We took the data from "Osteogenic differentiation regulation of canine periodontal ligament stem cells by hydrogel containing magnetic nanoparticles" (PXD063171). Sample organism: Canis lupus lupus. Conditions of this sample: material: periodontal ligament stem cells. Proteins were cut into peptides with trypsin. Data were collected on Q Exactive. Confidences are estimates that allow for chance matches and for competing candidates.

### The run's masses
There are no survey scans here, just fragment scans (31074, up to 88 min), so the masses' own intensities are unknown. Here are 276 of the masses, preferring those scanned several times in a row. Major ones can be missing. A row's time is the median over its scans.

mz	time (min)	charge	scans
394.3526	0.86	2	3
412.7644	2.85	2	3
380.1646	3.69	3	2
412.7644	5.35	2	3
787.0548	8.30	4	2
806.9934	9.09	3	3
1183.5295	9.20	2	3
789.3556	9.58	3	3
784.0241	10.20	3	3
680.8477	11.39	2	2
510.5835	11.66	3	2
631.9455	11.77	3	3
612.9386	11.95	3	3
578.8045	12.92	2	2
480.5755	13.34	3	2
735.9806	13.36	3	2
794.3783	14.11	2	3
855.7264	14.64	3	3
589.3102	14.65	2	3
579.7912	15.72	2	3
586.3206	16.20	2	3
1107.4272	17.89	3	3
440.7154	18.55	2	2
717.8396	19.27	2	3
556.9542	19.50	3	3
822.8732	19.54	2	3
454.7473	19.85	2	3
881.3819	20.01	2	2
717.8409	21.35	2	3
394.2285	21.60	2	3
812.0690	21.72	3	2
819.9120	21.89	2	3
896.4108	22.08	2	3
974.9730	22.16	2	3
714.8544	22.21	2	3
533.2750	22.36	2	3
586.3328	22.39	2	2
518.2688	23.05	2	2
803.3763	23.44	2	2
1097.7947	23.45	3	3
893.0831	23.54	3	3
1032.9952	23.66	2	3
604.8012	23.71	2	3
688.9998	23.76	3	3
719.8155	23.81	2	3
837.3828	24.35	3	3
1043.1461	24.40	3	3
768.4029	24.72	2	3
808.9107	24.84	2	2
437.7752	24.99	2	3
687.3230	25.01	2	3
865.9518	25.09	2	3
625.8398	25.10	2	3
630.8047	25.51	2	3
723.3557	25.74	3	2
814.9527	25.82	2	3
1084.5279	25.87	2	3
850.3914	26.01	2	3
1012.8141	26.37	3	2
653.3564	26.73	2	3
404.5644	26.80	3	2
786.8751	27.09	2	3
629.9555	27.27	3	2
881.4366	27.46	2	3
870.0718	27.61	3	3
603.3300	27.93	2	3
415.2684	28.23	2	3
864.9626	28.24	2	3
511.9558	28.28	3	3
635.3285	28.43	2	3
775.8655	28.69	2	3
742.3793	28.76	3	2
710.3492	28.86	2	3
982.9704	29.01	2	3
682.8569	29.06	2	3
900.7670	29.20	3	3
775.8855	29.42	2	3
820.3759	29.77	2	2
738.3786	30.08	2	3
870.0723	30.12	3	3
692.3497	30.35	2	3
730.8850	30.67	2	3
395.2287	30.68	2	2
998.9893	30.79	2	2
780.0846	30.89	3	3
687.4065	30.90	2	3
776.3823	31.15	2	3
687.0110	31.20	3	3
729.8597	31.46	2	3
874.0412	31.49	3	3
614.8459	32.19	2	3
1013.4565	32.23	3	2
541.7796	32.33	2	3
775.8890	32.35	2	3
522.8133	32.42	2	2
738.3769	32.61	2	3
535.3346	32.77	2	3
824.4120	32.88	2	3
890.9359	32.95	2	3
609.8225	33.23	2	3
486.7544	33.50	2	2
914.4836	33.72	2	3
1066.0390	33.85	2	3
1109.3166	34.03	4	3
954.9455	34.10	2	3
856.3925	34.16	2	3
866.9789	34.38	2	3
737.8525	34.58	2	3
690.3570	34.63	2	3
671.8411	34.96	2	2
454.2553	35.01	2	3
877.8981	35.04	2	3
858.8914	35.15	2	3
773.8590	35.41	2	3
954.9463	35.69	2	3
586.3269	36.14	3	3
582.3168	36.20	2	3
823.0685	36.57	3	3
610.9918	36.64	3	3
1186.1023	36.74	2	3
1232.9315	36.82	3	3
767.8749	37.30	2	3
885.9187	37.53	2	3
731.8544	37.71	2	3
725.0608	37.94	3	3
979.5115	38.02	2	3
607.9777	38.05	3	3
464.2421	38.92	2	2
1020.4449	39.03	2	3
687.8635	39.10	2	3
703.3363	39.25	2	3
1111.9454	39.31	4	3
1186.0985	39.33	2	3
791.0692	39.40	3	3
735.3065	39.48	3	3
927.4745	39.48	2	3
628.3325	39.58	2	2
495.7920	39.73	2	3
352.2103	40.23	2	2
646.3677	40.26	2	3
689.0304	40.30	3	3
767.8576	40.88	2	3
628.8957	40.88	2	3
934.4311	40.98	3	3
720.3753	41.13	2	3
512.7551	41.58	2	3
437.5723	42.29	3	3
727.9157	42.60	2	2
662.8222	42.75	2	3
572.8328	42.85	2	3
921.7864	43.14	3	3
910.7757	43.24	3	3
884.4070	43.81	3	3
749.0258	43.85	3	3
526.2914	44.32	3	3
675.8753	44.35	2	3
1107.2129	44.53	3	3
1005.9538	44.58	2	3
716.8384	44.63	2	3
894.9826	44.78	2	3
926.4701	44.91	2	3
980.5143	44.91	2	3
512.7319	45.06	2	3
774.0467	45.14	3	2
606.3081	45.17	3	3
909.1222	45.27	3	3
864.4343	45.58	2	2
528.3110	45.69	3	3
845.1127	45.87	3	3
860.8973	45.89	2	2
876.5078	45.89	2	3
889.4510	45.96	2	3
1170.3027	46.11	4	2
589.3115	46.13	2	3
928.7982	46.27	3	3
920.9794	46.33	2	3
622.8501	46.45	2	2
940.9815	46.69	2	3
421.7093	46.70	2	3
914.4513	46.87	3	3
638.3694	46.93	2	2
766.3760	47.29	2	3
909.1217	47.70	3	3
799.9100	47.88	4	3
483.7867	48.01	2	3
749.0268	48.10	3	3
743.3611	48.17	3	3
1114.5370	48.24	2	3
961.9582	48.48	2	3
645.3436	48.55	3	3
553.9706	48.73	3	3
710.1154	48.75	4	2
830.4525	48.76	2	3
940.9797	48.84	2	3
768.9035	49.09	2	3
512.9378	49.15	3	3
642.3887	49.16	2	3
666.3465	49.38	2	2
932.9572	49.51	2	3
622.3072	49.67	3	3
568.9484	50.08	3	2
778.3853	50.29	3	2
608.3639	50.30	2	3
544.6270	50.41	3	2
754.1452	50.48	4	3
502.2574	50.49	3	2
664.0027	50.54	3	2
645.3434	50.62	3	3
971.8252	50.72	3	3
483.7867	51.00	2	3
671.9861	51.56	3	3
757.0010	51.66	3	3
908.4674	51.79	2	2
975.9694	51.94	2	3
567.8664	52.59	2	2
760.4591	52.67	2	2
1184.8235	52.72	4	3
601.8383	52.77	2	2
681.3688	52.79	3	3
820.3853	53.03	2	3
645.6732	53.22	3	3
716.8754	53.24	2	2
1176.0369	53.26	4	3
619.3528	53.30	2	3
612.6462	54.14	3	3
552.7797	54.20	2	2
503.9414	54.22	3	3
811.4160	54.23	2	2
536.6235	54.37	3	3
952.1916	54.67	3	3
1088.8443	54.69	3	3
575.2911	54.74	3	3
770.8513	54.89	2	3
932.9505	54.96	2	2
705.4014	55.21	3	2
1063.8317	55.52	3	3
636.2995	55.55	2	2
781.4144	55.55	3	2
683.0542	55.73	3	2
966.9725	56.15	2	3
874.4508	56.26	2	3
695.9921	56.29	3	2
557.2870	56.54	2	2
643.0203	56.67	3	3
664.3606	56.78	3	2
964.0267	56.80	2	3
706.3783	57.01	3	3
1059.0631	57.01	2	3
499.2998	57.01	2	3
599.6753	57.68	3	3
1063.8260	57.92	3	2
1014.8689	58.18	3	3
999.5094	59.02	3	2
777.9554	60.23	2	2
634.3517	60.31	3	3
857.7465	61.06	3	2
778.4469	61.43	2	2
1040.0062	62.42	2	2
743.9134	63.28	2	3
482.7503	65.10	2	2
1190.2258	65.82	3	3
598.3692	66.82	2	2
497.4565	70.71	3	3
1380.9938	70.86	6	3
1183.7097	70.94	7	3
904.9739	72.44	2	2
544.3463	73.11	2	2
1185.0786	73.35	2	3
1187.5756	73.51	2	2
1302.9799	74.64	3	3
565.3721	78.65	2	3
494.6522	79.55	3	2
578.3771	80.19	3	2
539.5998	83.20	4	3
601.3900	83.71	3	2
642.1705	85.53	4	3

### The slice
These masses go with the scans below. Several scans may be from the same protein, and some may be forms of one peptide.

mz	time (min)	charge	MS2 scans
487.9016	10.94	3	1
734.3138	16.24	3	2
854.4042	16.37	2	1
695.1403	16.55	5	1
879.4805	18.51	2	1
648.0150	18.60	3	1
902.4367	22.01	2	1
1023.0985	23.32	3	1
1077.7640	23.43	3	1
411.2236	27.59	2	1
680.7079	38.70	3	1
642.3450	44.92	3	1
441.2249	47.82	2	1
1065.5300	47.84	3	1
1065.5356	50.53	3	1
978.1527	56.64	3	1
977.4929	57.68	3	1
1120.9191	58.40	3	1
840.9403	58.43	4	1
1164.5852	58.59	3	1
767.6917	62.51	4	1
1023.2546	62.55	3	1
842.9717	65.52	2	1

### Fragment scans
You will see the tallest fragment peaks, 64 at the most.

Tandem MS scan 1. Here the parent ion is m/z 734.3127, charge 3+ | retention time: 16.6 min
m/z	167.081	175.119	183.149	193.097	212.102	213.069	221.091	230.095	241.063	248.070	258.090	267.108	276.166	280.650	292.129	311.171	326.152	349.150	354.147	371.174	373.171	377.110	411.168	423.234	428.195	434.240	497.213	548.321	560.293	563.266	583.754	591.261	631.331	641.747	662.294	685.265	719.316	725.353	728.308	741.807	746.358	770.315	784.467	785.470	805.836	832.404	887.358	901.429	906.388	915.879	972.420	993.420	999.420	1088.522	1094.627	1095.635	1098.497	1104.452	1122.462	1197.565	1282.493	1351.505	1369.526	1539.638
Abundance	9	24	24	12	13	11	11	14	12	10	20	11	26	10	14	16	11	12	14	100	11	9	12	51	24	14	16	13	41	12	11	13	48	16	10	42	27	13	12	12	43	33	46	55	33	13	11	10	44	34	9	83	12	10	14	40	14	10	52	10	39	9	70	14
Peak annotations: y1 +R (175.119); y2 +T (276.166); y3 +F (423.234); y4 +H (560.293); y4(2+) (280.650); y5 +A (631.331); y6 +D (746.358); y7 +C[+57.0215] (906.388); y8 +S (993.420); y8(2+) (497.213); y9 +E (1122.462); y10 +C[+57.0215] (1282.493); y10(2+) (641.747); y11 +S (1369.526); y11(2+) (685.265); y12(2+) +L (741.807); y13 +G (1539.638); y13(2+) (770.315); y14(2+) +A (805.836); y16(2+) +GY (915.879); y17(2+) +I (972.420); b2 +C[+57.0215]P (258.090); b3 +I (371.174); b4 +G (428.195); b5 +Y (591.261); b6 +A (662.294); b7 +G (719.316); b8 +L (832.404); y9-18 (1104.452); y11-18 (1351.505); b9-18 (901.429); a2 (230.095); a5 (563.266); p-18(3+) (728.308); internal-GY-28 (193.097); internal-GY (221.091); internal-SC[+57.0215] (248.070); internal-GYA (292.129); internal-GYAG (349.150); internal-SC[+57.0215]E (377.110)
Ranking: {"C[+57.0215]PIGYAGLSC[+57.0215]ESC[+57.0215]DAHFTR": "high"}
From: Basement membrane-specific heparan sulfate proteoglycan core protein (HSPG2, A0A8C0RAX9)

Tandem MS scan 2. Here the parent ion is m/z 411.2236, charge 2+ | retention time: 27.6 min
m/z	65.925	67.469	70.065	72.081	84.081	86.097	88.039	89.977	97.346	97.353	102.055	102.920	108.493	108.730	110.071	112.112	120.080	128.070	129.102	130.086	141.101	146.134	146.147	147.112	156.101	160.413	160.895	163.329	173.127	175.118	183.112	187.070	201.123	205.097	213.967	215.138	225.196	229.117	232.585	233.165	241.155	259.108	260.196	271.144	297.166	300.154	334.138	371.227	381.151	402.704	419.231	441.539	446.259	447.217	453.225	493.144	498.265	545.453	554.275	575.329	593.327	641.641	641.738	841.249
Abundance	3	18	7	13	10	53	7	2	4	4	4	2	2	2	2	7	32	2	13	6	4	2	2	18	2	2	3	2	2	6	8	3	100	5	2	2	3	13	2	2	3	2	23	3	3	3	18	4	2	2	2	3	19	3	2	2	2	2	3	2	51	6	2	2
Peak annotations: y1 +K (147.112); y2 +L (260.196); y4 +GE (446.259); y5 +F (593.327); y5(2+) (297.166); b2 +DL (229.117); y1-18 (129.102); y1-17 (130.086); y3-18 (371.227); a1 (88.039); a2 (201.123); internal-GE (187.070); internal-FG (205.097); internal-GEL (300.154); internal-FGE (334.138); Imm-K-17 (84.081); Imm-L/I (86.097); Imm-E (102.055); Imm-F (120.080)
Ranking: {"DLFGELK": "low"}
From: Glypican 4 (GPC4, A0A8C0TLM2), if the peptide is right

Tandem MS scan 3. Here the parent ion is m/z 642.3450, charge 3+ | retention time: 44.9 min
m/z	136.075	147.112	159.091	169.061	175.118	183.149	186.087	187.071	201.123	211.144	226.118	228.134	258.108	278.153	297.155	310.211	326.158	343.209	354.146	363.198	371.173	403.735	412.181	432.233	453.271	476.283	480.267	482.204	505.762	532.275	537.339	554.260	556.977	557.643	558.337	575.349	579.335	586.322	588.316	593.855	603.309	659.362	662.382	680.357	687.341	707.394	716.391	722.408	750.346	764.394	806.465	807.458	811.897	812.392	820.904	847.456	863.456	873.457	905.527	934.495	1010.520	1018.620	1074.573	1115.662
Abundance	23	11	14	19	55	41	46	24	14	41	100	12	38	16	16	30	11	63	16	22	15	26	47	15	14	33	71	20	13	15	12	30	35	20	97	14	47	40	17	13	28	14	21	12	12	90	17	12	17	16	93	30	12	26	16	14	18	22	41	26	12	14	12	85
Peak annotations: y1 +R (175.118); y3 +PA (343.209); y4 +H (480.267); y5 +V (579.335); y6 +Q (707.394); y7 +V (806.465); y7(2+) (403.735); y8 +V (905.527); y8(2+) (453.271); y9 +L (1018.620); y10 +P (1115.662); y10(2+) (558.337); y11(2+) +A (593.855); y14(2+) +ADA (722.408); y16(3+) +PQ (556.977); b3 +C[+39.9949]LP (354.146); b4 +Q (482.204); internal-LP-28 (183.149); internal-AD (187.071); internal-LP (211.144); internal-PQ (226.118); internal-VQ (228.134); internal-ADA (258.108); internal-PQA (297.155); internal-PLV (310.211); internal-PQAD (412.181); internal-PLVVQ (537.339); internal-PQADAA (554.260)
Ranking: {"C[+39.9949]LPQADAAPLVVQVHPAR": "low"}
From: Basement membrane-specific heparan sulfate proteoglycan core protein (HSPG2, A0A8C0RAX9), if the peptide is right

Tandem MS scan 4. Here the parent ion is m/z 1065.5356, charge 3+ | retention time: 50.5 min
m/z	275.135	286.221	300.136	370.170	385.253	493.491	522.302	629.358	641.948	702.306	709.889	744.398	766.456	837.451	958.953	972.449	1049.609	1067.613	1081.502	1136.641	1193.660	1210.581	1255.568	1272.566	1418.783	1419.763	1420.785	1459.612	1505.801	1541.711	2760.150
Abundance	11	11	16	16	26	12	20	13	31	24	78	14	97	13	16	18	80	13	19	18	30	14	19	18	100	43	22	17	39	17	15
Peak annotations: y3 +PIR (385.253); y8 (766.456); y11 +PSV (1049.609); y12 +S (1136.641); y13 +G (1193.660); y16 +PGA (1418.783); y16(2+) (709.889); y17 +S (1505.801); b12 (1272.566); y17-18(2+) (744.398); y19-18(2+) (837.451); internal-PGAGS (370.170)
Ranking: {"ANNN[+0.9840]IDAQETSIMVSVSPGAGSPSVPGGAVPIR via the M+1 peak": "very low", "AN[+0.9840]NNIDAQETSIMVSVSPGAGSPSVPGGAVPIR via the M+1 peak": "very low", "ANN[+0.9840]NIDAQETSIMVSVSPGAGSPSVPGGAVPIR via the M+1 peak": "very low", "ANNNIDAQ[+0.9840]ETSIMVSVSPGAGSPSVPGGAVPIR via the M+1 peak": "very low"}
From: Basement membrane-specific heparan sulfate proteoglycan core protein (HSPG2, A0A8C0RAX9)

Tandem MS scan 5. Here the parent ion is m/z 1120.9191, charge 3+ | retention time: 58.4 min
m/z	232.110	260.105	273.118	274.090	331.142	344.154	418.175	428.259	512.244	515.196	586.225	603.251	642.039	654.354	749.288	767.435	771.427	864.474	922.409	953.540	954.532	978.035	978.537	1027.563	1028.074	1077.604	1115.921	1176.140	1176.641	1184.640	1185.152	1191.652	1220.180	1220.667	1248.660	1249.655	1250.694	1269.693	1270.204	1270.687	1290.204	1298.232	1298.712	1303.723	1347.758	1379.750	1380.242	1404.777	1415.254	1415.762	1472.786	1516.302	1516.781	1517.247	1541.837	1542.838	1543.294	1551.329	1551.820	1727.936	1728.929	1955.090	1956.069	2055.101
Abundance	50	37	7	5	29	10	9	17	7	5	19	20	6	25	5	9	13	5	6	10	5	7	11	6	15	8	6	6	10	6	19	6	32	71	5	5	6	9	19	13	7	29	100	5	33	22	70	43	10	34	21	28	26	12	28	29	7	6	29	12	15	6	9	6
Peak annotations: y4 (428.259); y6 +PE (654.354); y7 +L (767.435); y9 +SV (953.540); y12 +PTV (1250.694); y13 +P (1347.758); y14 +G (1404.777); y15 +H (1541.837); y15(2+) (771.427); y17 +SV (1727.936); y17(2+) (864.474); y19 +NL (1955.090); y19(2+) (978.035); y20(2+) +V (1027.563); y23(2+) +QSV (1184.640); y24(2+) +A (1220.180); y25(2+) +V (1269.693); y26(2+) +G (1298.232); y27(2+) +Y (1379.750); y28(2+) +A (1415.254); y31(2+) +ASN (1551.329); b2 +C[+57.0215]V (260.105); b3 +A (331.142); b4 +S (418.175); b6 +NA (603.251); b9 +YGV (922.409); y23-17(2+) (1176.140); b5-17 (515.196); b6-17 (586.225); b7-17 (749.288); a2 (232.110); internal-ASN (273.118); internal-ASNA (344.154); y19(2+) M+1 (978.537); y23-17(2+) M+1 (1176.641); y25(2+) M+1 (1270.204); y15 M+1 (1542.838); y17 M+1 (1728.929)
Ranking: {"C[+57.0215]VASNAYGVAQSVVNLSVHGPPTVSVLPEGPVR": "high"}
From: Basement membrane-specific heparan sulfate proteoglycan core protein (HSPG2, A0A8C0RAX9)

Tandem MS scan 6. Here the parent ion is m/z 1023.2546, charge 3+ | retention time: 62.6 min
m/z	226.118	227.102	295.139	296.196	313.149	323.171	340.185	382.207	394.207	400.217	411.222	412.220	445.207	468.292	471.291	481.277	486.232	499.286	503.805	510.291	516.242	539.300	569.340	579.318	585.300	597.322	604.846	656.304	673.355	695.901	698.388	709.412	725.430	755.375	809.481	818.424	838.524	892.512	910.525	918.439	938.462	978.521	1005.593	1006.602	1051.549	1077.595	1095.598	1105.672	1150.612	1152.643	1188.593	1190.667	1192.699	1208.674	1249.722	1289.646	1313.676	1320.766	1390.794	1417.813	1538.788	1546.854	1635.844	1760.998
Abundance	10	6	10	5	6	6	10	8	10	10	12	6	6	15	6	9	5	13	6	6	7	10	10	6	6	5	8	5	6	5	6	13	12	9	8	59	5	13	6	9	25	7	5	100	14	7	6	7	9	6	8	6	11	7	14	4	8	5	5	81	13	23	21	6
Peak annotations: y4 (468.292); y5 +T (569.340); y7 +GV (725.430); y10 +PAL (1006.602); y10(2+) (503.805); y11 +V (1105.672); y12 +S (1192.699); y13 +G (1249.722); y14 +A (1320.766); y15 +P (1417.813); y16 +E (1546.854); y18 +TI (1760.998); b5 (400.217); b6 +V (499.286); b12 (1095.598); b13 +L (1208.674); b5-18 (382.207); b6-18 (481.277); b11-18 (978.521); b12-18 (1077.595); b13-18 (1190.667); b15-18 (1390.794); a6 (471.291); internal-PAG (226.118); internal-EP (227.102); internal-PAGS (313.149); internal-PLE (340.185); internal-PLEA (411.222); internal-PAGSV (412.220); internal-PLEASV (597.322)
Ranking: {"VVGGSVPLEASVLVTIEPAGSVPALGVTPPVR": "high"}
From: Basement membrane-specific heparan sulfate proteoglycan core protein (HSPG2, A0A8C0RAX9)
Probably mixed in: NMPEIAVYPAFEAPPQYVLPTYEMAVK, charge 3, m/z 1023.51; its peaks: b6 (656.304); b7 (755.375); b8 (918.439); y8 (938.462); y9 (1051.549); y10 (1150.612); y11 (1313.676); y13 (1538.788); y14 (1635.844)

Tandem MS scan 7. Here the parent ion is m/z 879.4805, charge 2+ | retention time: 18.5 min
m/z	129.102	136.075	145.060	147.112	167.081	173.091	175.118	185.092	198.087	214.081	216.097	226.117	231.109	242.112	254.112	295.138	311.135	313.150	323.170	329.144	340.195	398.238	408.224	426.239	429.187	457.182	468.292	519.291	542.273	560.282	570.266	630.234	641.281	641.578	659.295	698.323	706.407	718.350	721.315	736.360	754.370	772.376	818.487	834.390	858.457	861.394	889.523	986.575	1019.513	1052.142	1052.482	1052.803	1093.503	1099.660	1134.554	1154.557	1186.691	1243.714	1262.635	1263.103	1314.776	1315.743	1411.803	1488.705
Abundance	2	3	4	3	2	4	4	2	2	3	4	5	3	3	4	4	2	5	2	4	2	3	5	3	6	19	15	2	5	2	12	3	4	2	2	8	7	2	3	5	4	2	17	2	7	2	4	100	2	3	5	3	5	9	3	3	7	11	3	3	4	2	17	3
Peak annotations: y1 +R (175.118); y4 +PPV (468.292); y8 (818.487); y9 +A (889.523); y10 +P (986.575); y11 +I (1099.660); y12 +S (1186.691); y13 +G (1243.714); y15 +PA (1411.803); y15(2+) (706.407); b2 +AT (173.091); b8 (659.295); b9 +I (772.376); b3-18 (242.112); b4-18 (329.144); b8-18 (641.281); b9-18 (754.370); b12-18 (1019.513); internal-GS (145.060); internal-SP-18 (167.081); internal-SP (185.092); internal-AGS-18 (198.087); internal-AGS (216.097); internal-PAG (226.117); internal-SPAG (313.150); internal-PAPG (323.170); internal-PAPGPV (519.291)
Ranking: {"ATSSPAGSIPAPGPVPPVR": "high"}
From: Basement membrane-specific heparan sulfate proteoglycan core protein (HSPG2, A0A8C0RAX9)

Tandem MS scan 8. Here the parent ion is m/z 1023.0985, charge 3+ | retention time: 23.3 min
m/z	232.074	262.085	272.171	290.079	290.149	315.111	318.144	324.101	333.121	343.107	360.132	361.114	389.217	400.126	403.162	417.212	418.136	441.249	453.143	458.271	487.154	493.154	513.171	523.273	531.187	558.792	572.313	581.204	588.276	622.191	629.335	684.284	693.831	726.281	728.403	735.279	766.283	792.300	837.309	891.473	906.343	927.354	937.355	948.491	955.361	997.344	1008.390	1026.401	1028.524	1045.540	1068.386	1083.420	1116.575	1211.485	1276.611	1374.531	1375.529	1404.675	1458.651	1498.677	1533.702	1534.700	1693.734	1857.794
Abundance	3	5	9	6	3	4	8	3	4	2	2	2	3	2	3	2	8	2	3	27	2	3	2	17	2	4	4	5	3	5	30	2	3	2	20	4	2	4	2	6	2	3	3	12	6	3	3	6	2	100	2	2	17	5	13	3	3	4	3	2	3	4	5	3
Peak annotations: y4 (458.271); y5 +N (572.313); y6 +G (629.335); y7 +V (728.403); y8 +Y (891.473); y9 +G (948.491); y10 +P (1045.540); y10(2+) (523.273); y11 +A (1116.575); y11(2+) (558.792); y12 +C[+57.0215] (1276.611); y13 +Q (1404.675); y14 +E (1533.702); y15 +C[+57.0215] (1693.734); b2 +C[+57.0215]T (262.085); b3 +A (333.121); b4 +C[+57.0215] (493.154); b5 +E (622.191); b6 +L (735.279); b7 +G (792.300); b8 +Y (955.361); b9 +A (1026.401); b10 +G (1083.420); b11 +Q (1211.485); b12 +Y (1374.531); y4-17 (441.249); y10-17 (1028.524); y13-18(2+) (693.831); b3-18 (315.111); b8-18 (937.355); b9-18 (1008.390); internal-AC[+57.0215] (232.074); internal-C[+57.0215]E (290.079); internal-PGY (318.144); internal-YC[+57.0215] (324.101); internal-AC[+57.0215]E-18 (343.107); internal-QC[+57.0215]A (360.132); internal-AC[+57.0215]E (361.114); internal-C[+57.0215]EQ-18 (400.126); internal-C[+57.0215]EL (403.162); internal-PGYV (417.212); internal-C[+57.0215]EQ (418.136); internal-YC[+57.0215]E (453.143); internal-QYC[+57.0215]E (581.204); internal-PGYVGN (588.276); b12 M+1 (1375.529); y14 M+1 (1534.700)
Ranking: {"C[+57.0215]TAC[+57.0215]ELGYAGQYC[+57.0215]EQC[+57.0215]APGYVGNPSVR": "high"}
From: Basement membrane-specific heparan sulfate proteoglycan core protein (HSPG2, A0A8C0RAX9)

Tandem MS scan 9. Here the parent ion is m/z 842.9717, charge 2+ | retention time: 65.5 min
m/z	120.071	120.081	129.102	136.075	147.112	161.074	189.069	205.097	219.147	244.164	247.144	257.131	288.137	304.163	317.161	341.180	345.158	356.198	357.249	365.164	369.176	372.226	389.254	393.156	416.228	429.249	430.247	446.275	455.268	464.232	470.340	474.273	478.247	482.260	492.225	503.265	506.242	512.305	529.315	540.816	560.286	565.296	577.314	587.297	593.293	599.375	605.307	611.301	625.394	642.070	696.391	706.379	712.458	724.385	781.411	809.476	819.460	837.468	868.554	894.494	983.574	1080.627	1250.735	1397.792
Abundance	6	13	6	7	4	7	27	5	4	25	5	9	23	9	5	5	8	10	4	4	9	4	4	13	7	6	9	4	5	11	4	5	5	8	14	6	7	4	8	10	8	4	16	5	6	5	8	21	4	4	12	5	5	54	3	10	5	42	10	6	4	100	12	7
Peak annotations: y1 +K (147.112); y2 +P (244.164); y3 +I (357.249); y5 +EL (599.375); y6 +L (712.458); y8 +GV (868.554); y9 +D (983.574); y10 +P (1080.627); y10(2+) (540.816); y12 +GI (1250.735); y13 +F (1397.792); b2 +GM (189.069); b3 +V (288.137); b5 +FG (492.225); b6 +I (605.307); y1-18 (129.102); b6-18 (587.297); a2 (161.074); a5 (464.232); a6 (577.314); internal-FG (205.097); internal-VF-28 (219.147); internal-VF (247.144); internal-VFG (304.163); internal-PDGV (369.176); internal-PDGVL (482.260); internal-PDGVLE (611.301); Imm-F (120.081)
Ranking: {"GMVFGIPDGVLELIPK": "high"}
From: Basement membrane-specific heparan sulfate proteoglycan core protein (HSPG2, A0A8C0RAX9)

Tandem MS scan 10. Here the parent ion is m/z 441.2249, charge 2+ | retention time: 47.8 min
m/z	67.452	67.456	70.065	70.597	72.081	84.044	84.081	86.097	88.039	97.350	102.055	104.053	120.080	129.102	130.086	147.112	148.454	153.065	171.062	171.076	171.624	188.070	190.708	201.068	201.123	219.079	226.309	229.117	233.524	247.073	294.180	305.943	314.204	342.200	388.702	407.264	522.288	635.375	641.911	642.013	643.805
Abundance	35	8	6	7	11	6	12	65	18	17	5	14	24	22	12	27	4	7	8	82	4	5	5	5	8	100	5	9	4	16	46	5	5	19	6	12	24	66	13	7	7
Peak annotations: y1 +K (147.112); y2 +F (294.180); y3 +I (407.264); y4 +D (522.288); y5 +L (635.375); b2 +DM (247.073); y1-18 (129.102); y1-17 (130.086); a1 (88.039); a2 (219.079); internal-LD-28 (201.123); internal-LD (229.117); internal-LDI (342.200); Imm-K-17 (84.081); Imm-L/I (86.097); Imm-M (104.053); Imm-F (120.080)
Ranking: {"DMLDIFK": "high"}
From: Signal peptide peptidase-like 2B (A0A8C0SAT4)

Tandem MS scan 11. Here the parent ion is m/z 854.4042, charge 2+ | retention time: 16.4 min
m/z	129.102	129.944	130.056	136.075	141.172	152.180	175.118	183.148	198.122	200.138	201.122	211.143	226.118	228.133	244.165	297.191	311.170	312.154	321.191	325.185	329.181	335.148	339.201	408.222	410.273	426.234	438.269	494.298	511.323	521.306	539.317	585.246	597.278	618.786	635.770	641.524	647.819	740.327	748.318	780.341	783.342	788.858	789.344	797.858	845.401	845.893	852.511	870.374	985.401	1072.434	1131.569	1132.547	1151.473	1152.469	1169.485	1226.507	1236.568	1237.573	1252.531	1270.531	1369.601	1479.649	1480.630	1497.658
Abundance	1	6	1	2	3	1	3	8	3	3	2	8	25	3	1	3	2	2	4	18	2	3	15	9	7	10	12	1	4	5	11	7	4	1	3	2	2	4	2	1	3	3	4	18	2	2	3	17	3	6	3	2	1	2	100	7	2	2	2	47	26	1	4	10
Peak annotations: y1 +R (175.118); y2 +C[+57.0215] (335.148); y4 +YV (597.278); y6 +GE (783.342); y7 +S (870.374); y8 +D (985.401); y9 +S (1072.434); y10 +P (1169.485); y10(2+) (585.246); y11 +T (1270.531); y11(2+) (635.770); y12 +V (1369.601); y13 +Q (1497.658); y14(2+) +P (797.858); b2 +LP (211.143); b3 +Q (339.201); b4 +V (438.269); b5 +T (539.317); y10-18 (1151.473); y10-17 (1152.469); y11-18 (1252.531); y13-18 (1479.649); y13-17 (1480.630); y13-18(2+) (740.327); y14-18(2+) (788.858); y14-17(2+) (789.344); b3-18 (321.191); b5-18 (521.306); a2 (183.148); a4 (410.273); a5 (511.323); p-18(2+) (845.401); p-17(2+) (845.893); internal-PQ-28 (198.122); internal-QV-28 (200.138); internal-VT (201.122); internal-PQ (226.118); internal-QV (228.133); internal-QVT-18 (311.170); internal-PQV (325.185); internal-QVT (329.181); internal-PQVT (426.234); Imm-Y (136.075)
Ranking: {"LPQVTPSDSGEYVC[+57.0215]R": "high"}
From: Basement membrane-specific heparan sulfate proteoglycan core protein (HSPG2, A0A8C0RAX9)

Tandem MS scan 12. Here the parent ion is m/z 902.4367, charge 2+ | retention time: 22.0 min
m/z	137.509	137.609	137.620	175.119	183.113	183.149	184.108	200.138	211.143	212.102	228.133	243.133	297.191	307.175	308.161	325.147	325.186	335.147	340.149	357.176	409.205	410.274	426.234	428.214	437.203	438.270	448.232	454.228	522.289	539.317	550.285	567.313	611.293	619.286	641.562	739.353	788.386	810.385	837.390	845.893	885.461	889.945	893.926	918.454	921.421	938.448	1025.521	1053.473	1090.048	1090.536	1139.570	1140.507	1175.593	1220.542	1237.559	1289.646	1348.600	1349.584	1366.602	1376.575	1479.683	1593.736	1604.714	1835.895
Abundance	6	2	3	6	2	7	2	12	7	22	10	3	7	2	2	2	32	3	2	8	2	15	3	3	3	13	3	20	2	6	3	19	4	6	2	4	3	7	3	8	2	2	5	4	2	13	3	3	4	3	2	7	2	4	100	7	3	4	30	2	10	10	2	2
Peak annotations: y1 +R (175.119); y2 +C[+57.0215] (335.147); y3 +L (448.232); y4 +Y (611.293); y5 +Q (739.353); y6 +A (810.385); y7 +Q (938.448); y8 +D (1053.473); y9 +S (1140.507); y10 +P (1237.559); y10(2+) (619.286); y11 +E (1366.602); y12 +I (1479.683); y13 +N (1593.736); y14(2+) +P (845.893); b2 +LP (211.143); b3 +N (325.186); b4 +I (438.270); b5 +E (567.313); y7-17 (921.421); y10-17 (1220.542); y11-18 (1348.600); y11-17 (1349.584); b3-18 (307.175); b3-17 (308.161); b5-17 (550.285); a2 (183.149); a3 (297.191); a4 (410.274); a5 (539.317); p-17(2+) (893.926); internal-PN-28 (184.108); internal-NI-28 (200.138); internal-PN (212.102); internal-NI (228.133); internal-IE (243.133); internal-NIE (357.176); internal-PNIE (454.228)
Ranking: {"LPNIEPSDQAQYLC[+57.0215]R": "high"}
From: Basement membrane-specific heparan sulfate proteoglycan core protein (HSPG2, A0A8C0RAX9)

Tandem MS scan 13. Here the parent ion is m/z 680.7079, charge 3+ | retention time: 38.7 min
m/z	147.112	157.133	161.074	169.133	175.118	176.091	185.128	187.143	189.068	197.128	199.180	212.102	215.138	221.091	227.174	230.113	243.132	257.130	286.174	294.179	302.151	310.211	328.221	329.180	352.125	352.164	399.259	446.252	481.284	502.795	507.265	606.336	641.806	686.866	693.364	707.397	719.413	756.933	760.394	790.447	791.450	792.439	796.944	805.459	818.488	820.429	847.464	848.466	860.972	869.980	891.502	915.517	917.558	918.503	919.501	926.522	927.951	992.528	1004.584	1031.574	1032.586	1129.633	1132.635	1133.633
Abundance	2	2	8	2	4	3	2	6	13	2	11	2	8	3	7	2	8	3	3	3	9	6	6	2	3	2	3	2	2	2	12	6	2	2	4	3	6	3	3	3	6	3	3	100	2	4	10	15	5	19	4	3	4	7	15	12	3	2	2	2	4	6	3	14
Peak annotations: y1 +R (175.118); y5 (507.265); y6 +V (606.336); y7 +L (719.413); y8 +V (818.488); y9 +V (917.558); y10 +D (1032.586); y11 +P (1129.633); y13(2+) +QR (707.397); y14(2+) +V (756.933); y15(2+) +P (805.459); y16(2+) +E (869.980); y17(2+) +L (926.522); b2 +GM (189.068); b3 +L (302.151); y15-17(2+) (796.944); y16-18(2+) (860.972); a2 (161.074); internal-PV-28 (169.133); internal-PV (197.128); internal-LE-28 (215.138); internal-LE (243.132); internal-PVQR (481.284); internal-PVQRPD (693.364)
Ranking: {"GMLEPVQRPDVVLVGAGFR": "high"}
From: Basement membrane-specific heparan sulfate proteoglycan core protein (HSPG2, A0A8C0RAX9)
Probably mixed in: IITLAGPTNAIFK, charge 2, m/z 679.91; its peaks: y1 (147.112); b2 (227.174); y2 (294.179); b3 (328.221); y7 (790.447); y8 (847.464); y9 (918.503); y11 (1132.635)

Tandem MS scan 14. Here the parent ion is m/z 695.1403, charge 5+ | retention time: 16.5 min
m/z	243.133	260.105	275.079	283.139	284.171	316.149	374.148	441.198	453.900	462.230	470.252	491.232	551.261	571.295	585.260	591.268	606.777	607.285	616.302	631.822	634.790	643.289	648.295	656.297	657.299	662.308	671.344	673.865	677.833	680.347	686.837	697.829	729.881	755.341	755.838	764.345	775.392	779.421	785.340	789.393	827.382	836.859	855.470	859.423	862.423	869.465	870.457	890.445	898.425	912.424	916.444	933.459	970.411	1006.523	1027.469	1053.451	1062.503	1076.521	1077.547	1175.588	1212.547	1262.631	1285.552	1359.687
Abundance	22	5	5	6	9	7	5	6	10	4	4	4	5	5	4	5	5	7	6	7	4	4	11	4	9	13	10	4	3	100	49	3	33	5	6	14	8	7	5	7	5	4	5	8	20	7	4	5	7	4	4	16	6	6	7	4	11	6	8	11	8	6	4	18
Peak annotations: y2 +HK (284.171); y3 +W (470.252); y4 +T (571.295); y7 +AQV (869.465); y8 +H (1006.523); y9 +A (1077.547); y11 +GQ (1262.631); y11(2+) (631.822); y12 +P (1359.687); y12(2+) (680.347); y12(3+) (453.900); y13(2+) +V (729.881); y14(2+) +V (779.421); y15(2+) +C[+57.0215] (859.423); y16(2+) +N (916.444); b2 +IE (243.133); b6 (591.268); b8 +HV (827.382); b9 +A (898.425); b10 +E (1027.469); b12 +GQ (1212.547); b12(2+) (606.777); b13(2+) +T (657.299); b15(2+) +VD (764.345); y12-18(2+) (671.344); b13-18(2+) (648.295); b14-18(2+) (697.829); b15-18(2+) (755.341); b15-17(2+) (755.838); internal-C[+57.0215]V (260.105); internal-NC[+57.0215] (275.079); internal-PGQ (283.139); internal-TVD (316.149); internal-NC[+57.0215]V (374.148); internal-PGQAH (491.232)
Ranking: {"IESSSSHVAEGQTVDLNC[+57.0215]VVPGQAHAQVTWHK": "high"}
From: Basement membrane-specific heparan sulfate proteoglycan core protein (HSPG2, A0A8C0RAX9)
Probably mixed in: QSLEASLAETEGR, charge 2, m/z 695.84; its peaks: y4 (462.230); y6 (662.308); y7 (775.392); y8 (862.423); y9 (933.459); y10 (1062.503); y11 (1175.588)

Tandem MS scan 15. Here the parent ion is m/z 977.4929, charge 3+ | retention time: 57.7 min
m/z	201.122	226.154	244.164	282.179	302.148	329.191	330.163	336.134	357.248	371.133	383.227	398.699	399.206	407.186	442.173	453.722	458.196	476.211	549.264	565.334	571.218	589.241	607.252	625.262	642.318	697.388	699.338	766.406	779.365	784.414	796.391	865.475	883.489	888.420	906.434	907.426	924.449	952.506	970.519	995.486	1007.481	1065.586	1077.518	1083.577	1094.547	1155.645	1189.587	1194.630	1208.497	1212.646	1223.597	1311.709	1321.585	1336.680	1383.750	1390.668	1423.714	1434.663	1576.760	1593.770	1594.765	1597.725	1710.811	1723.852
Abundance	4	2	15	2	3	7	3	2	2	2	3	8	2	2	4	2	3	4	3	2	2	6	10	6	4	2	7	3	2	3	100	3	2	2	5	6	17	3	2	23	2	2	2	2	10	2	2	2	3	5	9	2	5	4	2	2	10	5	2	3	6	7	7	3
Peak annotations: y3 +GPR (329.191); y6 +PSE (642.318); y7 +G (699.338); y8 +P (796.391); y8(2+) (398.699); y9 +Q (924.449); y10 +A (995.486); y11 +V (1094.547); y12 +E (1223.597); y13 +L (1336.680); y14 +S (1423.714); y17 +NSV (1723.852); b4 (407.186); b6 +SM (625.262); b9 +PLA (906.434); b10 +T (1007.481); b16 (1594.765); y8-17 (779.365); y9-17 (907.426); y9-18(2+) (453.722); y11-17 (1077.518); b3-18 (302.148); b5-18 (476.211); b6-18 (607.252); b9-18 (888.420); b12-18 (1189.587); b14-18 (1390.668); b16-18 (1576.760); internal-SI (201.122); internal-PLA (282.179); internal-SLE (330.163); internal-PLAT (383.227)
Ranking: {"ATFSSMPLATSINSVSLEVAQPGPSEGPR": "high"}
From: Basement membrane-specific heparan sulfate proteoglycan core protein (HSPG2, A0A8C0RAX9)

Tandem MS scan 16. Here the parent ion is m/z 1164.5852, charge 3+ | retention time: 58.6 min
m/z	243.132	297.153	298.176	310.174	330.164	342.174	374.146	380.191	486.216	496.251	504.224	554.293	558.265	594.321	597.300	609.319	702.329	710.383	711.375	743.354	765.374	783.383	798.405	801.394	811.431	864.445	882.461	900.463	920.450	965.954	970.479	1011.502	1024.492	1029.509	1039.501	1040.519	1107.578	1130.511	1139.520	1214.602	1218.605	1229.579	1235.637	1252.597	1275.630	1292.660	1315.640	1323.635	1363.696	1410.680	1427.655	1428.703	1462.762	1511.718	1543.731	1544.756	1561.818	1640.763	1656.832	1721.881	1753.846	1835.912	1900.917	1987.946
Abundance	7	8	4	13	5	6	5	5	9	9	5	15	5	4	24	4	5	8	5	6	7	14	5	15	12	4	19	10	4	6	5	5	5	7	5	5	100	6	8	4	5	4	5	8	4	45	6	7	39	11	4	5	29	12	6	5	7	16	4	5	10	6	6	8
Peak annotations: y2 +YK (310.174); y3 +W (496.251); y4 +T (597.300); y5 +I (710.383); y6 +T (811.431); y7 +A (882.461); y9 +PQ (1107.578); y9(2+) (554.293); y10 +Q (1235.637); y11 +G (1292.660); y12 +A (1363.696); y13 +V (1462.762); y14 +V (1561.818); y15 +C[+57.0215] (1721.881); y16 +N (1835.912); b2 +IE (243.132); b3 +S (330.164); b5 +SS (504.224); b7 +PT (702.329); b8 +V (801.394); b9 +V (900.463); b10 +E (1029.509); b12 +GQ (1214.602); b13 +T (1315.640); b14 +L (1428.703); b15 +D (1543.731); b16 +L (1656.832); y7-18 (864.445); y10-17 (1218.605); y10-18(2+) (609.319); y11-17 (1275.630); b5-18 (486.216); b8-18 (783.383); b10-18 (1011.502); b17-17 (1753.846); internal-PQA (297.153); internal-PTV (298.176); internal-NC[+57.0215]V (374.146)
Ranking: {"IESSSPTVVEGQTLDLNC[+57.0215]VVAGQPQATITWYK": "high"}
From: Basement membrane-specific heparan sulfate proteoglycan core protein (HSPG2, A0A8C0RAX9)

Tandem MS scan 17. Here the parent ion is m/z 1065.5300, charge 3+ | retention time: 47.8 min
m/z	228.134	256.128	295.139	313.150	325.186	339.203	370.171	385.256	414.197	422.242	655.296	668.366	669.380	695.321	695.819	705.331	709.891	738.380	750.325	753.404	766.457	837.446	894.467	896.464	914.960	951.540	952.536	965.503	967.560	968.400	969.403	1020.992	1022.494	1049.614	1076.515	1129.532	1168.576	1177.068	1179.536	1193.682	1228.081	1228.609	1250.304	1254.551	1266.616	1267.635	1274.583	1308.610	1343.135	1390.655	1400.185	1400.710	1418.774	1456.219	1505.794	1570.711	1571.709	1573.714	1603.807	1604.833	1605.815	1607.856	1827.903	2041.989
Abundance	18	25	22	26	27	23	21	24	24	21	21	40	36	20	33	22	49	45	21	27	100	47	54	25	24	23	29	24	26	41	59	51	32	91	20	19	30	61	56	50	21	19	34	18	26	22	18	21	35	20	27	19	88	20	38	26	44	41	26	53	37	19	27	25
Peak annotations: y3 +PIR (385.256); y8 (766.457); y11 +PSV (1049.614); y13 +GS (1193.682); y16 +PGA (1418.774); y16(2+) (709.891); y17 +S (1505.794); y17(2+) (753.404); y19-18(2+) (837.446); y27-17(2+) (1267.635); b12-18 (1254.551); b15-18 (1571.709); internal-GAV (228.134); internal-SPGA (313.150); internal-GAVP (325.186); internal-PGAGS (370.171); internal-NIDA (414.197)
Ranking: {"AN[+0.9840]NNIDAQETSIMVSVSPGAGSPSVPGGAVPIR via the M+1 peak": "very low", "ANN[+0.9840]NIDAQETSIMVSVSPGAGSPSVPGGAVPIR via the M+1 peak": "very low", "ANNN[+0.9840]IDAQETSIMVSVSPGAGSPSVPGGAVPIR via the M+1 peak": "very low", "ANNNIDAQ[+0.9840]ETSIMVSVSPGAGSPSVPGGAVPIR via the M+1 peak": "very low"}
From: Basement membrane-specific heparan sulfate proteoglycan core protein (HSPG2, A0A8C0RAX9), if the peptide is right

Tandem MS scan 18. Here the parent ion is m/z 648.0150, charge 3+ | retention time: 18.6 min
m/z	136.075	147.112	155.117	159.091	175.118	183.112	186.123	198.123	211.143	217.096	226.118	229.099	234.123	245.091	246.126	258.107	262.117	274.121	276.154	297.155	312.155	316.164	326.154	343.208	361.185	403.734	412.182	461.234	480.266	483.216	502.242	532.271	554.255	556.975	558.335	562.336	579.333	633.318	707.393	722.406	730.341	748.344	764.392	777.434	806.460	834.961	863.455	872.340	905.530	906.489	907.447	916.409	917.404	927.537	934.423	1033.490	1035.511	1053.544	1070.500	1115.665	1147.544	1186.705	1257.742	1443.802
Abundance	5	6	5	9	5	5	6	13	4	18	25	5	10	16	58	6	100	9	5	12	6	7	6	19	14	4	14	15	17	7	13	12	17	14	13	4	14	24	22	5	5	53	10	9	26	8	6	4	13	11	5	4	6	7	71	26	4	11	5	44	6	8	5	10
Peak annotations: y1 +R (175.118); y3 +PA (343.208); y4 +H (480.266); y5 +V (579.333); y6 +Q (707.393); y7 +V (806.460); y7(2+) (403.734); y8 +V (905.530); y10 +PL (1115.665); y10(2+) (558.335); y11 +A (1186.705); y12 +A (1257.742); y14 +AD (1443.802); y14(2+) (722.406); y16(2+) +PQ (834.961); y16(3+) (556.975); b2 +C[+57.0215]L (274.121); y15-18(2+) (777.434); a2 (246.126); internal-ADA (258.107); internal-PQA (297.155); internal-PQAD (412.182); internal-PQADA (483.216); internal-PQADAA (554.255)
Ranking: {"C[+57.0215]LPQADAAPLVVQVHPAR": "high"}
From: Basement membrane-specific heparan sulfate proteoglycan core protein (HSPG2, A0A8C0RAX9)

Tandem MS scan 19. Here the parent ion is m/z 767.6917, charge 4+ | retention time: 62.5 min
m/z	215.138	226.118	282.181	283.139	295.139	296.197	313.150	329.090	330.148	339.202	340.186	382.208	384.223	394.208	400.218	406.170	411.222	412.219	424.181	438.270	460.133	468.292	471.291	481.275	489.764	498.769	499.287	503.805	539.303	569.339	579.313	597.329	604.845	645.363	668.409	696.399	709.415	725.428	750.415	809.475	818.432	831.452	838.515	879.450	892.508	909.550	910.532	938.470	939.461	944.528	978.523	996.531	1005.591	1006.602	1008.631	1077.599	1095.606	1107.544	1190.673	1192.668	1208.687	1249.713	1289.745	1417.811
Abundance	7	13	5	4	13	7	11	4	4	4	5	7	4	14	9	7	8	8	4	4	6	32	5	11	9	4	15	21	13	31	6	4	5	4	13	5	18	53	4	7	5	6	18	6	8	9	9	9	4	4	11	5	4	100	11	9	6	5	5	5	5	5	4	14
The same neutral mass as scan 6, at another charge and at about the same time. Recurring here: that scan's b13, y4, y5, y7, y10, y10(2+), y13 and y15.
Peak annotations: y4 (468.292); y5 +T (569.339); y6 +V (668.409); y7 +G (725.428); y8 +L (838.515); y9 +A (909.550); y10 +P (1006.602); y10(2+) (503.805); y13 +GSV (1249.713); y15 +PA (1417.811); b5 (400.218); b6 +V (499.287); b11 (996.531); b12 +V (1095.606); b13 +L (1208.687); b5-18 (382.208); b6-18 (481.275); b11-18 (978.523); b12-18 (1077.599); b13-18 (1190.673); b14-18 (1289.745); a6 (471.291); internal-TI (215.138); internal-PAG (226.118); internal-PAL (282.181); internal-PAGS (313.150); internal-PALG (339.202); internal-PLE (340.186); internal-PLEA (411.222); internal-PAGSV (412.219); internal-PALGV (438.270)
Ranking: {"VVGGSVPLEASVLVTIEPAGSVPALGVTPPVR": "fairly high"}
From: Basement membrane-specific heparan sulfate proteoglycan core protein (HSPG2, A0A8C0RAX9)

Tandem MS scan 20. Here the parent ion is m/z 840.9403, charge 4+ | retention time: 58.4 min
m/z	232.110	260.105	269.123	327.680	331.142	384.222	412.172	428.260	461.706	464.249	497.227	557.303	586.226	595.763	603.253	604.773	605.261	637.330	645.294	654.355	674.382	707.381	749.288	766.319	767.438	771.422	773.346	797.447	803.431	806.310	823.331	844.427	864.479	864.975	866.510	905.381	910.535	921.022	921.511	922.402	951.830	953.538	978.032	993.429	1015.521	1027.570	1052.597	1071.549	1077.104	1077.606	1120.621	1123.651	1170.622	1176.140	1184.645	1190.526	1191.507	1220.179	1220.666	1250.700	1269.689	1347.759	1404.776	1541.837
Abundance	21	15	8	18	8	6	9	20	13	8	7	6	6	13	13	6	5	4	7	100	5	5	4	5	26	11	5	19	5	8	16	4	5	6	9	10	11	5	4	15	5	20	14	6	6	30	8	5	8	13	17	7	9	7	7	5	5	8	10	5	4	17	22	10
Same neutral mass as scan 5, in a different charge state and at about the same time. The peaks in common include scan 5's y15, y15(2+), y17(2+), y19(2+), y20(2+), y23(2+), y24(2+) and y25(2+).
Peak annotations: y4 (428.260); y5 +E (557.303); y6 +P (654.355); y6(2+) (327.680); y7 +L (767.438); y7(2+) (384.222); y8 +V (866.510); y9 +S (953.538); y10 +V (1052.597); y12 +PT (1250.700); y13 +P (1347.759); y13(2+) (674.382); y14 +G (1404.776); y15 +H (1541.837); y15(2+) (771.422); y17(2+) +SV (864.479); y18(2+) +L (921.022); y19(2+) +N (978.032); y20(2+) +V (1027.570); y21(2+) +V (1077.104); y22(2+) +S (1120.621); y23(2+) +Q (1184.645); y24(2+) +A (1220.179); y25(2+) +V (1269.689); b2 +C[+57.0215]V (260.105); b3 +A (331.142); b6 +SNA (603.253); b7 +Y (766.319); b8 +G (823.331); b9 +V (922.402); y6-17 (637.330); y23-17(2+) (1176.140); b6-17 (586.226); b7-17 (749.288); b8-17 (806.310); b9-17 (905.381); b12-18 (1190.526); b12-17 (1191.507); a2 (232.110); y17(2+) M+1 (864.975); y21(2+) M+1 (1077.606)
Ranking: {"C[+57.0215]VASNAYGVAQSVVNLSVHGPPTVSVLPEGPVR": "high"}
From: Basement membrane-specific heparan sulfate proteoglycan core protein (HSPG2, A0A8C0RAX9)

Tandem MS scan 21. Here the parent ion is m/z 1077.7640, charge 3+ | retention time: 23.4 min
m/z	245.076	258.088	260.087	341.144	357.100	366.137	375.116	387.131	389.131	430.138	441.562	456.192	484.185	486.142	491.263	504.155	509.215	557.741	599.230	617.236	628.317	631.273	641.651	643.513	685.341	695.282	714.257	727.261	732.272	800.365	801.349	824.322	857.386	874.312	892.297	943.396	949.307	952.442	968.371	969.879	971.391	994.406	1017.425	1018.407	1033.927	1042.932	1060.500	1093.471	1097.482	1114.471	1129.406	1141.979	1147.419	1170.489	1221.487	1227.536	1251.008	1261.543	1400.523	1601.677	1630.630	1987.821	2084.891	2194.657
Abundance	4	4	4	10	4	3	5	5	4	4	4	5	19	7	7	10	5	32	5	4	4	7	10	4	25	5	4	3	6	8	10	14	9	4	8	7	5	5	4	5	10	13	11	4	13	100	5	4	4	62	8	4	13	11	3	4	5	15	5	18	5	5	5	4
Peak annotations: y4 (491.263); y5 +H (628.317); y6 +G (685.341); y7 +N[+0.9840] (800.365); y8 +G (857.386); y9 +C[+57.0215] (1017.425); y9(2+) (509.215); y10 +P (1114.471); y10(2+) (557.741); y11 +F (1261.543); y11(2+) (631.273); y14 +PNE (1601.677); y14(2+) (801.349); y17 +PC[+57.0215]E (1987.821); y17(2+) (994.406); y18 +P (2084.891); y18(2+) (1042.932); y19(2+) +T (1093.471); y20(2+) +P (1141.979); y21(2+) +G (1170.489); b3 +DGS (260.087); b4 +D (375.116); b5 +E (504.155); b6 +L (617.236); b7 +D (732.272); b8 +C[+57.0215] (892.297); b9 +G (949.307); b11 +PT (1147.419); y18-18(2+) (1033.927); b4-18 (357.100); b5-18 (486.142); b6-18 (599.230); b7-18 (714.257); b11-18 (1129.406); internal-DE (245.076); internal-PC[+57.0215] (258.088); internal-EPN (341.144); internal-PC[+57.0215]E (387.131); internal-GSDE (389.131); internal-DC[+57.0215]GP (430.138); internal-TPPC[+57.0215] (456.192); internal-PPC[+57.0215]E (484.185); internal-PPC[+57.0215]EPN (695.282)
Ranking: {"DGSDELDC[+57.0215]GPTPPC[+57.0215]EPNEFPC[+57.0215]GN[+0.9840]GHC[+57.0215]ALK": "high"}
From: Basement membrane-specific heparan sulfate proteoglycan core protein (HSPG2, A0A8C0RAX9)

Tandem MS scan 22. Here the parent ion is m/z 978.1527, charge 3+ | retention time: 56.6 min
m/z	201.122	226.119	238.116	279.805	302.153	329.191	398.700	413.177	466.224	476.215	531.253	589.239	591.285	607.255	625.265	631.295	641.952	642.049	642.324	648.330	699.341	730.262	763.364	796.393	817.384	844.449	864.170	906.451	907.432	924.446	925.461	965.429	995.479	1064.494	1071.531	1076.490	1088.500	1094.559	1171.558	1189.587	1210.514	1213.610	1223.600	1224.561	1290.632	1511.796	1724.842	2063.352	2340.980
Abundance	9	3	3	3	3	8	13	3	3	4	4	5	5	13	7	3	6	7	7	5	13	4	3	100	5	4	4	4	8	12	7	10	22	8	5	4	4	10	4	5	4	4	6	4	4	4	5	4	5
Peak annotations: y3 +GPR (329.191); y6 +PSE (642.324); y7 +G (699.341); y8 +P (796.393); y8(2+) (398.700); y9 +Q (924.446); y10 +A (995.479); y11 +V (1094.559); y12 +E (1223.600); y17 (1724.842); b6 (625.265); y9-17 (907.432); b3-18 (302.153); b5-18 (476.215); b6-18 (607.255); b8-18 (817.384); b12-18 (1189.587); internal-SI (201.122); internal-QP (226.119)
Ranking: {"ATFSSMPLATSIN[+0.9840]SVSLEVAQPGPSEGPR via the M+1 peak": "fairly high"}
From: Basement membrane-specific heparan sulfate proteoglycan core protein (HSPG2, A0A8C0RAX9)

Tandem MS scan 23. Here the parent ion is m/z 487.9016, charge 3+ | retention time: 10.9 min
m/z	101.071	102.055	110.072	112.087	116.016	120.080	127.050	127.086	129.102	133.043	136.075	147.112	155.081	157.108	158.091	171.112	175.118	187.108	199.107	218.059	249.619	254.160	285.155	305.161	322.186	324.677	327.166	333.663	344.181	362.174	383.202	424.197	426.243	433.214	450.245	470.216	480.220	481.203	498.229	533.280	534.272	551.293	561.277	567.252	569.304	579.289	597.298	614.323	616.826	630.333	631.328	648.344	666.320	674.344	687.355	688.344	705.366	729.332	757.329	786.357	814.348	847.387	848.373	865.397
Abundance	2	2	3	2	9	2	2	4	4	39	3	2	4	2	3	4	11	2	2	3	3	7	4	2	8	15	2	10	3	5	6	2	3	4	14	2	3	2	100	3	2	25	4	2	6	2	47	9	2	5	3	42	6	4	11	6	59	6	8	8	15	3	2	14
Peak annotations: y1 +R (175.118); y2 +F (322.186); y3 +Q (450.245); y4 +T (551.293); y5 +P (648.344); y5(2+) (324.677); y6 +G (705.366); y7 +C[+57.0215] (865.397); b2 +RP (254.160); b3 +E (383.202); b4 +D (498.229); b4(2+) (249.619); b5 +V (597.298); b6 +C[+57.0215] (757.329); b7 +G (814.348); y1-18 (157.108); y1-17 (158.091); y2-17 (305.161); y3-17 (433.214); y4-18 (533.280); y5-18 (630.333); y6-18 (687.355); y6-17 (688.344); y6-18(2+) (344.181); y7-18 (847.387); y7-17 (848.373); y7-18(2+) (424.197); b4-18 (480.220); b4-17 (481.203); b5-18 (579.289); a5 (569.304); a6 (729.332); a7 (786.357); internal-GP-28 (127.086); internal-GP (155.081); internal-PT-28 (171.112); internal-PT (199.107); internal-C[+57.0215]G (218.059); internal-PTQ (327.166); Imm-Q (101.071); Imm-E (102.055); Imm-R-17 (112.087); Imm-F (120.080); Imm-C(cam) (133.043)
Ranking: {"RPEDVC[+57.0215]GPTQFR": "high"}
From: Basement membrane-specific heparan sulfate proteoglycan core protein (HSPG2, A0A8C0RAX9)

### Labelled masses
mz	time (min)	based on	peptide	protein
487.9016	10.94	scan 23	RPEDVC[+57.0215]GPTQFR	HSPG2
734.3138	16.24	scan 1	C[+57.0215]PIGYAGLSC[+57.0215]ESC[+57.0215]DAHFTR	HSPG2
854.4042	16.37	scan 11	LPQVTPSDSGEYVC[+57.0215]R	HSPG2
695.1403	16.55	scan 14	IESSSSHVAEGQTVDLNC[+57.0215]VVPGQAHAQVTWHK	HSPG2
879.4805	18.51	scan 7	ATSSPAGSIPAPGPVPPVR	HSPG2
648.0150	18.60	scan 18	C[+57.0215]LPQADAAPLVVQVHPAR	HSPG2
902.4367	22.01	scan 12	LPNIEPSDQAQYLC[+57.0215]R	HSPG2
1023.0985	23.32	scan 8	C[+57.0215]TAC[+57.0215]ELGYAGQYC[+57.0215]EQC[+57.0215]APGYVGNPSVR	HSPG2
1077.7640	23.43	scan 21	DGSDELDC[+57.0215]GPTPPC[+57.0215]EPNEFPC[+57.0215]GN[+0.9840]GHC[+57.0215]ALK	HSPG2
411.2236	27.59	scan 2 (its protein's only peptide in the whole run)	DLFGELK (only a guess)	GPC4, if the peptide is right (rests on one peptide)
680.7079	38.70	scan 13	GMLEPVQRPDVVLVGAGFR	HSPG2
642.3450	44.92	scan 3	C[+39.9949]LPQADAAPLVVQVHPAR (only a guess)	HSPG2, if the peptide is right
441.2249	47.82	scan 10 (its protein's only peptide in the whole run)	DMLDIFK	Signal peptide peptidase-like 2B (A0A8C0SAT4) (rests on one peptide)
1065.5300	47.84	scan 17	AN[+0.9840]NNIDAQETSIMVSVSPGAGSPSVPGGAVPIR via the M+1 peak (only a guess)	HSPG2, if the peptide is right
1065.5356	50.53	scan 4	ANNN[+0.9840]IDAQETSIMVSVSPGAGSPSVPGGAVPIR via the M+1 peak (uncertain)	HSPG2
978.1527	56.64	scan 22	ATFSSMPLATSIN[+0.9840]SVSLEVAQPGPSEGPR via the M+1 peak	HSPG2
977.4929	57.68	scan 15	ATFSSMPLATSINSVSLEVAQPGPSEGPR	HSPG2
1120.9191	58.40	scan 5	C[+57.0215]VASNAYGVAQSVVNLSVHGPPTVSVLPEGPVR	HSPG2
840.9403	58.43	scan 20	C[+57.0215]VASNAYGVAQSVVNLSVHGPPTVSVLPEGPVR	HSPG2
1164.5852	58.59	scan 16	IESSSPTVVEGQTLDLNC[+57.0215]VVAGQPQATITWYK	HSPG2
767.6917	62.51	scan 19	VVGGSVPLEASVLVTIEPAGSVPALGVTPPVR	HSPG2
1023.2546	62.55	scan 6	VVGGSVPLEASVLVTIEPAGSVPALGVTPPVR	HSPG2
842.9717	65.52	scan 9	GMVFGIPDGVLELIPK	HSPG2

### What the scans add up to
- Scans 1, 4, 5, 6, 7, 8, 9, 11, 12, 13, 14, 15, 16, 18, 19, 20, 21, 22 and 23: 16 peptides of Basement membrane-specific heparan sulfate proteoglycan core protein (HSPG2, A0A8C0RAX9). These scans cover residues 251-279, 302-313, 425-440, 564-582, 672-690, 1434-1462, 1577-1603, 1607-1624, 1859-1873, 2182-2200, 2361-2392, 2442-2456, 2586-2617, 2650-2714 and 3043-3075 of its 4409 residues. Scans 3 and 17 may belong here too.